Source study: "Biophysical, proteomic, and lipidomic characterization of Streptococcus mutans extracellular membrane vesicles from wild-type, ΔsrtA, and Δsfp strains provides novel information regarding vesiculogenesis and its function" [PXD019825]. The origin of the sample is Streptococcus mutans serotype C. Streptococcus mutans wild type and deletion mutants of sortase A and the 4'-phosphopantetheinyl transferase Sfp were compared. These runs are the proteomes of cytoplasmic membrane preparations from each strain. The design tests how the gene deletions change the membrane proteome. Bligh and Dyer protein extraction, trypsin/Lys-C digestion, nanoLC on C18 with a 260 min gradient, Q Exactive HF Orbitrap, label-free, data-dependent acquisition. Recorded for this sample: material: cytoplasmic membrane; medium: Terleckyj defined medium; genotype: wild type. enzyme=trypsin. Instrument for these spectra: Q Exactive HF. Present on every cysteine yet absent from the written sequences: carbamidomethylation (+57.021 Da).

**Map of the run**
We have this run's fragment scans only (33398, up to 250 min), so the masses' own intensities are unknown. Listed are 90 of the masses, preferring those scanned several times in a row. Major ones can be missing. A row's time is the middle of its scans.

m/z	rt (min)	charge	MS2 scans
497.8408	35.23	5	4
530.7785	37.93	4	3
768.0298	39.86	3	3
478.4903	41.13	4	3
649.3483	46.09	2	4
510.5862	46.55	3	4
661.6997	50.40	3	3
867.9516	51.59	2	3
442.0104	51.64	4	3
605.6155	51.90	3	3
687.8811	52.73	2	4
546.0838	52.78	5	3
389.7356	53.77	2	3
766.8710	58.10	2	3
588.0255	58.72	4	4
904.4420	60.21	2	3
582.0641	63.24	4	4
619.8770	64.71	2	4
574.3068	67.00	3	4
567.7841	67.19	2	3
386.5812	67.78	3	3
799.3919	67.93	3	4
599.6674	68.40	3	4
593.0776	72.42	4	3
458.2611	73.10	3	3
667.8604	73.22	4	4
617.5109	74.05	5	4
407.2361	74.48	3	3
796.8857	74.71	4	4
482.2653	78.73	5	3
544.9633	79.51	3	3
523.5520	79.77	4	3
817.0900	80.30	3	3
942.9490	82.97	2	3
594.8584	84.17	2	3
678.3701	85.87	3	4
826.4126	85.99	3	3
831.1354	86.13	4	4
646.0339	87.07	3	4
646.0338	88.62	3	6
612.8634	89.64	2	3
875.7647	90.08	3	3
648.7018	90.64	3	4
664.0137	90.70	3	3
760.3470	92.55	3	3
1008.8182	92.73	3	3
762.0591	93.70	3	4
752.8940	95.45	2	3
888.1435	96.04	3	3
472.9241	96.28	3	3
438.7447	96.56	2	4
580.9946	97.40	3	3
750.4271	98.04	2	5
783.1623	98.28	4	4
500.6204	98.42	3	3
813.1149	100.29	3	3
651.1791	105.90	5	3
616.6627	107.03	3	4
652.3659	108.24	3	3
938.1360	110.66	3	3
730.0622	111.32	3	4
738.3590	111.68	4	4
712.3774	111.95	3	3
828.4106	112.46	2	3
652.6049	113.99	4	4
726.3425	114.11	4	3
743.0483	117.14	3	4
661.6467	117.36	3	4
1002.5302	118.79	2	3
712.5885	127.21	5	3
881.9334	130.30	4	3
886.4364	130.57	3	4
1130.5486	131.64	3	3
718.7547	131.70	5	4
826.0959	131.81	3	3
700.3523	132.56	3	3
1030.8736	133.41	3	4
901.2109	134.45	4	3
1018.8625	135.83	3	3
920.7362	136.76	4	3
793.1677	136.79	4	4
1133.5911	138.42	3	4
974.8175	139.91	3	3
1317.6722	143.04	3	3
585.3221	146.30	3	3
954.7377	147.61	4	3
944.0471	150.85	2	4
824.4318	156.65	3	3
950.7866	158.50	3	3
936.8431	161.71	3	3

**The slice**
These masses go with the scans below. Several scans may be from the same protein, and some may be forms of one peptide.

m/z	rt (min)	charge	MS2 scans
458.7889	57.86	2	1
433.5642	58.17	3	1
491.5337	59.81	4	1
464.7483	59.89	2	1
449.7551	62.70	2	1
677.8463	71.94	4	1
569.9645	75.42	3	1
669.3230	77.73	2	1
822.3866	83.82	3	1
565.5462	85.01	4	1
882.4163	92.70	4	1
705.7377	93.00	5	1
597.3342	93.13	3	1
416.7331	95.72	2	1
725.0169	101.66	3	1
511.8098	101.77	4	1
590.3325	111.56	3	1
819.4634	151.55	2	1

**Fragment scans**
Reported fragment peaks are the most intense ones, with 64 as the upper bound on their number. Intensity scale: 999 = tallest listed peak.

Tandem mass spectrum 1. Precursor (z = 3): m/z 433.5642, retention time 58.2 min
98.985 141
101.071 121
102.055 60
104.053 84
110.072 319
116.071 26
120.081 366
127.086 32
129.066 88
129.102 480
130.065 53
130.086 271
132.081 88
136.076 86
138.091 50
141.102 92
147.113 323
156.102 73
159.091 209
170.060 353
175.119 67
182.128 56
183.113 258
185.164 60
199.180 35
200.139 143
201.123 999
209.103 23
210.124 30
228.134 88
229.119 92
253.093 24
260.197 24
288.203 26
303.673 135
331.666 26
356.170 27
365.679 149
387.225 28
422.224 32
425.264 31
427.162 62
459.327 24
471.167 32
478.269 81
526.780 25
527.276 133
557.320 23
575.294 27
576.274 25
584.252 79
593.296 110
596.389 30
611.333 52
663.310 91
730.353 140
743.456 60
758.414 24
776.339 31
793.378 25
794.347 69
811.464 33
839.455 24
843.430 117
Best candidate: DLQVLHDSMIK [99%]
From: Rhamnosyltransferase (rgpB, Q8DUS3)
Fragment matches: 101.071 Q immonium, 104.053 M immonium, 110.072 H immonium, 129.102 y1-H2O, 130.086 y1-NH3, 147.113 y1, 200.139 internal QV-CO, 201.123 a2, 228.134 internal QV, 229.119 b2, 253.093 internal HD, 260.197 y2, 365.679 y6^2, 422.224 y7^2, 471.167 internal HDSM, 478.269 y4, 526.780 y9-H2O^2, 527.276 y9-NH3^2, 575.294 y5-H2O, 576.274 y5-NH3, 593.296 y5, 730.353 y6, 843.430 y7

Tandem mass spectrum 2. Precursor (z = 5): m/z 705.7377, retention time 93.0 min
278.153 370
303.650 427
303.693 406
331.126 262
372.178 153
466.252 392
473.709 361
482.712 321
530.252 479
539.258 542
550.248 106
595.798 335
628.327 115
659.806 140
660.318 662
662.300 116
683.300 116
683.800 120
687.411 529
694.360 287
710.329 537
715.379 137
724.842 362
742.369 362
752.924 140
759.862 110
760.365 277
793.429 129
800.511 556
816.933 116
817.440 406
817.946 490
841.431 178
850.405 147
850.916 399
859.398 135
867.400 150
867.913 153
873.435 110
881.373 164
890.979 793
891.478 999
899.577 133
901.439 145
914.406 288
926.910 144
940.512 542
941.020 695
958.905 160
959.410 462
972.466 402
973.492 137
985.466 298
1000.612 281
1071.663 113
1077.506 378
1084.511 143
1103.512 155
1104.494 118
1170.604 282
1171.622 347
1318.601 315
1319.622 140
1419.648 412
Best candidate: TQSHHANTSLLEELTENTVTGGTMMVNHCLAK [90%]
From: Rhamnosyltransferase (rgpB, Q8DUS3)
Fragment matches: 372.178 internal LEE, 473.709 b9-H2O^2, 482.712 b9^2, 530.252 b10-H2O^2, 539.258 b10^2, 595.798 b11^2, 628.327 y5, 659.806 y12^2, 660.318 b12^2, 662.300 b6, 710.329 y13^2, 724.842 b13^2, 742.369 y6, 759.862 y14^2, 841.431 y7, 867.400 y16^2, 972.466 y8, 1077.506 b10, 1103.512 y9, 1318.601 y12, 1319.622 b12, 1419.648 y13

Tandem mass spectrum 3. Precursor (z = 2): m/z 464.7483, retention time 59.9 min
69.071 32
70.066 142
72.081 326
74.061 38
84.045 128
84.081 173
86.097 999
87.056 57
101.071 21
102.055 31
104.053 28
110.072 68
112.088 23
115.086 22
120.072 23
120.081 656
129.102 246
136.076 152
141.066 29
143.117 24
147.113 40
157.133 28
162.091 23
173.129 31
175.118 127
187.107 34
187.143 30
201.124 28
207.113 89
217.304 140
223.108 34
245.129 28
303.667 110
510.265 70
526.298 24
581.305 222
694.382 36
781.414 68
Best candidate: FSIATFSR [99%]
From: ATP-grasp domain-containing protein (IGS65_007910, A0AAX1K1I8)
Fragment matches: 74.061 T immonium, 86.097 L/I immonium, 120.081 F immonium, 173.129 internal SI-CO, 175.118 y1, 201.124 internal SI, 207.113 a2, 245.129 y2-NH3, 510.265 y4, 581.305 y5, 694.382 y6, 781.414 y7

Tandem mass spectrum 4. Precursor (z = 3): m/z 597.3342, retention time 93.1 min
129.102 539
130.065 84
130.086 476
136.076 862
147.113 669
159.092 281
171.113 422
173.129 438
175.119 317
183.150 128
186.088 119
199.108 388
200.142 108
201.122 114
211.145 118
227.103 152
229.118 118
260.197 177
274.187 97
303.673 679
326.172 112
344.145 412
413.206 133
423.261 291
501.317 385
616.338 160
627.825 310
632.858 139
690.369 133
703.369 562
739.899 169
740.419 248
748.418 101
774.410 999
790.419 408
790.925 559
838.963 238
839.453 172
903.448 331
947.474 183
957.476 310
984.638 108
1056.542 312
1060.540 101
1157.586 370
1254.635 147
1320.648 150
Best candidate: IPTVDVNRFPLDYLK [99%]
From: ATP-grasp domain-containing protein (IGS65_007910, A0AAX1K1I8)
Fragment matches: 129.102 y1-H2O, 130.086 y1-NH3, 136.076 Y immonium, 147.113 y1, 183.150 a2, 211.145 b2, 260.197 y2, 326.172 internal PLD, 413.206 internal PTVD, 423.261 y3, 632.858 y10^2, 690.369 y11^2, 739.899 y12^2, 748.418 y6, 790.419 y13^2, 790.925 y13^2 M+1, 838.963 y14^2
Looks chimeric with: IDDLVANFEASDNIVR, 3+, precursor 597.64. Ions: 175.119 y1, 229.118 b2, 274.187 y2, 344.145 b3, 501.317 y4, 616.338 y5, 703.369 y6, 774.410 y7, 903.448 y8

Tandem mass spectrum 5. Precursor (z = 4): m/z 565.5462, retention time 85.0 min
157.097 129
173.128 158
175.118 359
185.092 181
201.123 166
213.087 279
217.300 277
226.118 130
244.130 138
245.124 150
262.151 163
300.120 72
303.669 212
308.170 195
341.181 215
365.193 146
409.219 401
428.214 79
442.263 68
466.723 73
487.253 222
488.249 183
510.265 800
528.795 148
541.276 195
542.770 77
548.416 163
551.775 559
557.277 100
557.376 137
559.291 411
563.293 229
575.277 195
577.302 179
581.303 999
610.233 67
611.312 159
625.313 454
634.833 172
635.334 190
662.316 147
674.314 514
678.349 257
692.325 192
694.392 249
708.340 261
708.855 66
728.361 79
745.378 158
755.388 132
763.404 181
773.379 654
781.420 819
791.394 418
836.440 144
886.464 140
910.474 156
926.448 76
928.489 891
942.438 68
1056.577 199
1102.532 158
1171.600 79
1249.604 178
Relative to scan 3, this peptide measures about 1330.67 Da heavier. Shared peaks include that scan's y1, y4, y5, y6 and y7.
Best candidate: EGYKVDVLSPDKFSIATFSR [99%]
From: ATP-grasp domain-containing protein (IGS65_007910, A0AAX1K1I8)
Fragment matches: 157.097 internal SP-CO, 173.128 internal LS-CO, 175.118 y1, 185.092 internal SP, 201.123 internal LS, 213.087 internal PD, 244.130 internal DK, 245.124 y2-NH3, 262.151 y2, 300.120 internal SPD, 341.181 internal PDK, 409.219 y3, 428.214 internal SPDK, 442.263 internal KVDV, 487.253 b9-H2O^2, 488.249 internal PDKF, 510.265 y4, 528.795 y9^2, 559.291 b5-H2O, 563.293 y5-H2O, 577.302 b5, 581.303 y5, 634.833 y11^2, 635.334 y11^2 M+1, 674.314 b6-H2O, 678.349 y12^2, 692.325 b6, 694.392 y6, 763.404 y7-H2O, 773.379 b7-H2O, 781.420 y7, 791.394 b7, 886.464 b8-H2O, 910.474 y8-H2O, 928.489 y8, 1056.577 y9, 1171.600 y10

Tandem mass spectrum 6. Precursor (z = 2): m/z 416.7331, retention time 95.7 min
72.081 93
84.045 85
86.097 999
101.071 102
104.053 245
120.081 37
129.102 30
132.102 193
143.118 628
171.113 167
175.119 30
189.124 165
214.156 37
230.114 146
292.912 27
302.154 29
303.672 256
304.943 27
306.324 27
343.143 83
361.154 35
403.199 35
Best candidate: GLMTQLGI [98%]
From: LytTR family transcriptional regulator DNA-binding domain-containing protein (IGS65_005710, A0AAX1K1C5)
Fragment matches: 84.045 Q-NH3 immonium, 86.097 L/I immonium, 101.071 Q immonium, 104.053 M immonium, 132.102 y1, 143.118 a2, 171.113 b2, 189.124 y2, 230.114 internal TQ, 302.154 b3, 343.143 internal MTQ-H2O, 361.154 internal MTQ, 403.199 b4

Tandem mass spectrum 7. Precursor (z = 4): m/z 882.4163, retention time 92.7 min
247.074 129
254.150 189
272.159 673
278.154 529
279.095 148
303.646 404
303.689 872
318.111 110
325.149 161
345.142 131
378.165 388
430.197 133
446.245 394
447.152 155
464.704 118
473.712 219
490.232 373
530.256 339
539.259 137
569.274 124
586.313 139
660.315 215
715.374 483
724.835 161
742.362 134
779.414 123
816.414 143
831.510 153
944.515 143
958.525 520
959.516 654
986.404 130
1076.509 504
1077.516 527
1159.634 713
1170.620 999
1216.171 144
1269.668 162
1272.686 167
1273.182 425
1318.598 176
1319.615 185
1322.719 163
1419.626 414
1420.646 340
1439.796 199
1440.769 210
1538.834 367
Best candidate: TQSHHANTSLLEELTEN[+0.9840]TVTGGTMMVNHCLAK isolated at M+1 [40%] / TQSHHANTSLLEELTENTVTGGTMMVNHCLAK isolated at M+2 [15%]
Deamidation and a 13C precursor both add about 1 Da.
From: Rhamnosyltransferase (rgpB, Q8DUS3), if the peptide is right
Fragment matches, assuming the first: 430.197 b8-H2O^2, 473.712 b9-H2O^2, 530.256 b10-H2O^2, 539.259 b10^2, 660.315 b12^2, 724.835 b13^2, 742.362 y6, 1077.516 b10, 1318.598 y12, 1319.615 b12, 1419.626 y13

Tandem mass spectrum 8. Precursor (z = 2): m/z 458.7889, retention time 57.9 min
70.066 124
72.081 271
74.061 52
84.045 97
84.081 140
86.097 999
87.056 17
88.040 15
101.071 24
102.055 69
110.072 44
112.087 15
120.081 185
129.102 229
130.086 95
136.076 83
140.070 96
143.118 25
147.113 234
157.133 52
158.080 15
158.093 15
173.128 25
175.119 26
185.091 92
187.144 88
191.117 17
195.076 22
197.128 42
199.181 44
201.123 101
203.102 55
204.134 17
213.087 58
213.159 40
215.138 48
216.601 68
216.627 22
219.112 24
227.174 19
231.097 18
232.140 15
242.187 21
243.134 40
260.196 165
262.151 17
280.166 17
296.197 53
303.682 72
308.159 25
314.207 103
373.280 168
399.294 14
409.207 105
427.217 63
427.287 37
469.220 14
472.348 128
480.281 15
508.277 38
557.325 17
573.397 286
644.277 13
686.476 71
Best candidate: ETLTVLLK [99%]
From: ATP-grasp domain-containing protein (IGS65_007910, A0AAX1K1I8)
Fragment matches: 72.081 V immonium, 74.061 T immonium, 84.045 E-H2O immonium, 84.081 K-NH3 immonium, 86.097 L/I immonium, 102.055 a1, 129.102 y1-H2O, 130.086 y1-NH3, 147.113 y1, 173.128 internal TV-CO, 187.144 internal TL-CO, 197.128 internal TL-H2O, 199.181 internal LL-CO, 201.123 internal TV, 203.102 a2, 213.087 b2-H2O, 213.159 internal VL, 215.138 internal TL, 227.174 internal LL, 231.097 b2, 242.187 y2-H2O, 260.196 y2, 296.197 internal LTV-H2O, 314.207 internal LTV, 373.280 y3, 427.217 b4-H2O, 472.348 y4, 573.397 y5, 686.476 y6

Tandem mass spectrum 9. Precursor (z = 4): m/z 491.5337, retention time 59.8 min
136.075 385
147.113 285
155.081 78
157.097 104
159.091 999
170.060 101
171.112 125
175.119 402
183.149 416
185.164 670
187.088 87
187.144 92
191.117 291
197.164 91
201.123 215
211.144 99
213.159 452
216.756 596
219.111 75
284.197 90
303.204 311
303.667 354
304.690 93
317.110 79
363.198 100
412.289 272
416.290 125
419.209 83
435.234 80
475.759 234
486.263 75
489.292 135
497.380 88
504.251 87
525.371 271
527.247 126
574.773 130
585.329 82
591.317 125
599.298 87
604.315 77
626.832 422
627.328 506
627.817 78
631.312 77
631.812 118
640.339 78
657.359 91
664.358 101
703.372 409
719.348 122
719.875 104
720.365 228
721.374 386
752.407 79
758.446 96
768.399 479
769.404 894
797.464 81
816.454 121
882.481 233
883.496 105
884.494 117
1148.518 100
Best candidate: KIVAIWAEDDRHLIGVK [90%]
From: Dihydrofolate reductase (IGS65_003465, A0AAX1K4C8)
Fragment matches: 147.113 y1, 159.091 W immonium, 284.197 internal IVA, 303.204 y3, 412.289 b4, 416.290 y4, 497.380 a5, 525.371 b5, 591.317 y10^2, 626.832 y11^2, 627.328 y11^2 M+1, 640.339 b11-H2O^2, 719.875 y12^2

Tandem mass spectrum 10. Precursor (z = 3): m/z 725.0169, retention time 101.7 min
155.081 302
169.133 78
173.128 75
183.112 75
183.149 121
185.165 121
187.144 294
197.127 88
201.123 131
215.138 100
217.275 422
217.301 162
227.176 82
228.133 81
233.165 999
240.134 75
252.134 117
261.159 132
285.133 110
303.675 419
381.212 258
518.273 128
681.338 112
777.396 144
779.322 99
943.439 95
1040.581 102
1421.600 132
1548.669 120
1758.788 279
Best candidate: FIGPPLQDSFENFYHFSK [90%]
From: HAD family hydrolase (IGS65_002060, A0AAX1K3C6)
Fragment matches: 233.165 a2, 252.134 internal GPP, 261.159 b2, 381.212 y3, 518.273 y4, 681.338 y5, 1548.669 y12, 1758.788 y14

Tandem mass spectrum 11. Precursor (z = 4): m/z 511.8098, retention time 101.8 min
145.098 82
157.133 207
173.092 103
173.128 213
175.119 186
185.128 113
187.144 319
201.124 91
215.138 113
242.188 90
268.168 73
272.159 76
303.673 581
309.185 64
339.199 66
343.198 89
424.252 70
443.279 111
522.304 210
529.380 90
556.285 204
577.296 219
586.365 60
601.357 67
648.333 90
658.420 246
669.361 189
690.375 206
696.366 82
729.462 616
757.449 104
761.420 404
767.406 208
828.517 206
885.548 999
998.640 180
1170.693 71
Best candidate: LKGDYLAIATLGVAEIIRK [99%]
From: Branched-chain amino acid ABC transporter permease (IGS65_000430, A0AAX1K2X5)
Fragment matches: 145.098 internal AT-CO, 157.133 internal LA-CO, 173.092 internal AT, 185.128 internal LA, 187.144 internal TL-CO, 215.138 internal TL, 242.188 b2, 272.159 internal TLG, 343.198 internal ATLG, 443.279 y8^2, 529.380 y4, 577.296 b5, 658.420 y5, 690.375 b6, 729.462 y6, 761.420 b7, 828.517 y7, 885.548 y8, 998.640 y9

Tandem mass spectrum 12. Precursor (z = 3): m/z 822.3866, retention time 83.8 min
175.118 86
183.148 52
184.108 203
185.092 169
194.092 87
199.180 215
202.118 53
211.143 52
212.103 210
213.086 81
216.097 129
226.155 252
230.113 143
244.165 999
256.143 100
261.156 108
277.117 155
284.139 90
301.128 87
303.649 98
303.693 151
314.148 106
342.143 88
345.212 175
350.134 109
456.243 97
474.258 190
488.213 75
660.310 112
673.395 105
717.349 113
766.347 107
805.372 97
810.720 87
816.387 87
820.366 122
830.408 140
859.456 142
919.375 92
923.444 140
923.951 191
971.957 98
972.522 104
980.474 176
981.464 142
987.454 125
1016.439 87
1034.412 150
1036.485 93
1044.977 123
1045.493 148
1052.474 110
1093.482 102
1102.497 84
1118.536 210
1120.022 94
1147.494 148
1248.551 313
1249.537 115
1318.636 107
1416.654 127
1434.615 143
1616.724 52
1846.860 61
Best candidate: QTFENWNLLIRDDGSSDETPK [90%]
From: Rhamnosyltransferase (rgpB, Q8DUS3)
Fragment matches: 202.118 a2, 212.103 b2-H2O, 213.086 b2-NH3, 226.155 y2-H2O, 230.113 b2, 244.165 y2, 277.117 internal FE, 301.128 internal NW, 345.212 y3, 456.243 y4-H2O, 474.258 y4, 488.213 b4-H2O, 660.310 y12^2, 816.387 prec-H2O^3, 820.366 y8, 830.408 y15^2, 923.444 y16^2, 923.951 y16^2 M+1, 971.957 y17-NH3^2, 980.474 y17^2, 987.454 b17-H2O^2, 1016.439 b8-NH3, 1036.485 y18-NH3^2, 1044.977 y18^2, 1052.474 b18-NH3^2, 1102.497 b19-H2O^2, 1118.536 y19^2

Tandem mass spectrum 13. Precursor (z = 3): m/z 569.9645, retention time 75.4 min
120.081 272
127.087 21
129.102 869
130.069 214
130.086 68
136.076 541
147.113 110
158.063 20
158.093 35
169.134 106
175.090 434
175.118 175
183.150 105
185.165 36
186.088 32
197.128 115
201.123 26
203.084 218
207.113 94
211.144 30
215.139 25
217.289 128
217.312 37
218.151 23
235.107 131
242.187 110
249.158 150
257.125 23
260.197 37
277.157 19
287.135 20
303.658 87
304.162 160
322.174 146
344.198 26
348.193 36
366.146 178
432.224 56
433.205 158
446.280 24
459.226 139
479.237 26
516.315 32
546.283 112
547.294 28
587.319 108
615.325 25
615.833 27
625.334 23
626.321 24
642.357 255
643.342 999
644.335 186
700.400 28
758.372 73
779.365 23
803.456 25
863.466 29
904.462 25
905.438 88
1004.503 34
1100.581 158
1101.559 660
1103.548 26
Best candidate: unidentified

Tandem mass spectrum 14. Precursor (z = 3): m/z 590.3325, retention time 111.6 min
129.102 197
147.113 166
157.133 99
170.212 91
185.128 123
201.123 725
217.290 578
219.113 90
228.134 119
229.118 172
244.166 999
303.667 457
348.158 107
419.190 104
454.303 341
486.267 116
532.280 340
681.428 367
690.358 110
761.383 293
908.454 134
Best candidate: IAFAEISDQLNLPIPK [90%]
From: ATP-grasp domain-containing protein (IGS65_007910, A0AAX1K1I8)
Fragment matches: 129.102 y1-H2O, 147.113 y1, 157.133 a2, 185.128 b2, 201.123 internal IS, 219.113 internal AF, 228.134 internal LN, 244.166 y2, 348.158 internal FAE, 419.190 internal AFAE, 454.303 y4, 532.280 b5, 681.428 y6

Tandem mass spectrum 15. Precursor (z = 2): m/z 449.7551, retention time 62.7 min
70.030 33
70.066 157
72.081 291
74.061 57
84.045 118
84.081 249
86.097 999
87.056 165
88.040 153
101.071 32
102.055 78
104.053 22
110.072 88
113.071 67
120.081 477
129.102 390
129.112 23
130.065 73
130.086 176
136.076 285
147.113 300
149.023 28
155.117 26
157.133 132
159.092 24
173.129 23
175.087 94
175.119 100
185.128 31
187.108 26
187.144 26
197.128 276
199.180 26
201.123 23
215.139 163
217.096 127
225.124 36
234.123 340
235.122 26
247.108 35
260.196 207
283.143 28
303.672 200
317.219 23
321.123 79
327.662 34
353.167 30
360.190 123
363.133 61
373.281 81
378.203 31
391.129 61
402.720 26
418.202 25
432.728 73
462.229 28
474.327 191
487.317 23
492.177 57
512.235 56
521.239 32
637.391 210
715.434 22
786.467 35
Best candidate: NFYTLLK [99%]
From: Rhamnosyltransferase (rgpB, Q8DUS3)
Fragment matches: 74.061 T immonium, 84.081 K-NH3 immonium, 86.097 L/I immonium, 87.056 a1, 120.081 F immonium, 129.102 y1-H2O, 130.086 y1-NH3, 136.076 Y immonium, 147.113 y1, 187.144 internal TL-CO, 197.128 internal TL-H2O, 215.139 internal TL, 234.123 a2, 260.196 y2, 360.190 internal YTL-H2O, 373.281 y3, 378.203 internal YTL, 474.327 y4, 637.391 y5

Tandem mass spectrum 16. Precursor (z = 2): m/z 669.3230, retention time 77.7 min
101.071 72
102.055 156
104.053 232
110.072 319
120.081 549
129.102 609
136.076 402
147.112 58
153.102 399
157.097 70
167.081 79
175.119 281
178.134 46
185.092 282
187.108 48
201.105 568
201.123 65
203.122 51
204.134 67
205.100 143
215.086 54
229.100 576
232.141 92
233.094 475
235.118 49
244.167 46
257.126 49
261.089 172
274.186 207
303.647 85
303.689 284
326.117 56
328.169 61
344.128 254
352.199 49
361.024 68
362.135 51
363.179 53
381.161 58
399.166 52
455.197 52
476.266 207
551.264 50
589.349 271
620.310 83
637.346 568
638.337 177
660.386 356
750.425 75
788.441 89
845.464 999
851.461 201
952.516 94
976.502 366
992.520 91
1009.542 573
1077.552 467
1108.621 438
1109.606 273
Best candidate: EMTMGQALLMGR [99%]
From: Dihydrofolate reductase (IGS65_003465, A0AAX1K4C8)
Fragment matches: 101.071 Q immonium, 102.055 a1, 104.053 M immonium, 175.119 y1, 232.141 y2, 233.094 a2, 257.126 internal GQA, 261.089 b2, 344.128 b3-H2O, 362.135 b3, 363.179 y3, 476.266 y4, 589.349 y5, 660.386 y6, 788.441 y7, 845.464 y8, 976.502 y9, 1077.552 y10

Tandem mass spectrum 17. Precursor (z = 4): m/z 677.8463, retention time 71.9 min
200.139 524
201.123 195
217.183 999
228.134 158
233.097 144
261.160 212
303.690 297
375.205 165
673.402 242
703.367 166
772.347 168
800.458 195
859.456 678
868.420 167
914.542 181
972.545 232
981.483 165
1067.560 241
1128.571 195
Best candidate: no peptide assigned

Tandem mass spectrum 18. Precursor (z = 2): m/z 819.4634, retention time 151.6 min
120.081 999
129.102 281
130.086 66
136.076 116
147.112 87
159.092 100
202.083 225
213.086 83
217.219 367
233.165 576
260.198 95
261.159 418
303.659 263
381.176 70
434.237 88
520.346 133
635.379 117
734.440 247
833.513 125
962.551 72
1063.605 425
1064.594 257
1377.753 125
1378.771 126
Best candidate: LFSNLTEVVDFLLK [99%]
From: Phosphatase (SMU_1747c, Q8DSM9)
Fragment matches: 120.081 F immonium, 129.102 y1-H2O, 130.086 y1-NH3, 147.112 y1, 202.083 internal SN, 233.165 a2, 260.198 y2, 261.159 b2, 520.346 y4, 635.379 y5, 734.440 y6, 833.513 y7, 962.551 y8, 1063.605 y9, 1377.753 y12

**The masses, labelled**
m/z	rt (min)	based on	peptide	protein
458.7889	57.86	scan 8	ETLTVLLK	ATP-grasp domain-containing protein (A0AAX1K1I8)
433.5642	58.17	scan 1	DLQVLHDSMIK	rgpB
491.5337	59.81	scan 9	KIVAIWAEDDRHLIGVK	Dihydrofolate reductase (A0AAX1K4C8)
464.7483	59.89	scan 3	FSIATFSR	ATP-grasp domain-containing protein (A0AAX1K1I8)
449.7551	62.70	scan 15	NFYTLLK	rgpB
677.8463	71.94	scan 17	unknown	-
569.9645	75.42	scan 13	unknown	-
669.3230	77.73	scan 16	EMTMGQALLMGR	Dihydrofolate reductase (A0AAX1K4C8)
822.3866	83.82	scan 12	QTFENWNLLIRDDGSSDETPK	rgpB
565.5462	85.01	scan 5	EGYKVDVLSPDKFSIATFSR	ATP-grasp domain-containing protein (A0AAX1K1I8)
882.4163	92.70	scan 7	TQSHHANTSLLEELTEN[+0.9840]TVTGGTMMVNHCLAK isolated at M+1 (only a guess)	rgpB, if the peptide is right
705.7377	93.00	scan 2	TQSHHANTSLLEELTENTVTGGTMMVNHCLAK	rgpB
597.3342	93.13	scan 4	IPTVDVNRFPLDYLK	ATP-grasp domain-containing protein (A0AAX1K1I8)
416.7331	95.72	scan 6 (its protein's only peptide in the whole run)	GLMTQLGI	LytTR family transcriptional regulator DNA-binding domain-containing protein (A0AAX1K1C5) (rests on one peptide)
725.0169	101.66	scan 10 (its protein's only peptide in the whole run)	FIGPPLQDSFENFYHFSK	HAD family hydrolase (A0AAX1K3C6) (rests on one peptide)
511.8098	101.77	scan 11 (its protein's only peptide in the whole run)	LKGDYLAIATLGVAEIIRK	Branched-chain amino acid ABC transporter permease (A0AAX1K2X5) (rests on one peptide)
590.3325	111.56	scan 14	IAFAEISDQLNLPIPK	ATP-grasp domain-containing protein (A0AAX1K1I8)
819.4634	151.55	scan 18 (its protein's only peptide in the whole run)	LFSNLTEVVDFLLK	Phosphatase (Q8DSM9) (rests on one peptide)

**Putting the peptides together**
- Scans 1, 2, 12 and 15: 4 peptides of Rhamnosyltransferase (rgpB, Q8DUS3). These scans cover residues 26-46, 74-80 and 129-171 of its 311 residues. Scan 7 may belong here too.
- Scans 3, 4, 5, 8 and 14: 5 peptides of ATP-grasp domain-containing protein (IGS65_007910, A0AAX1K1I8). These scans cover residues 17-44, 49-63 and 115-130 of its 393 residues.
- Scans 9 and 16: 2 peptides of Dihydrofolate reductase (IGS65_003465, A0AAX1K4C8). These scans cover residues 8-24 and 40-51 of its 170 residues.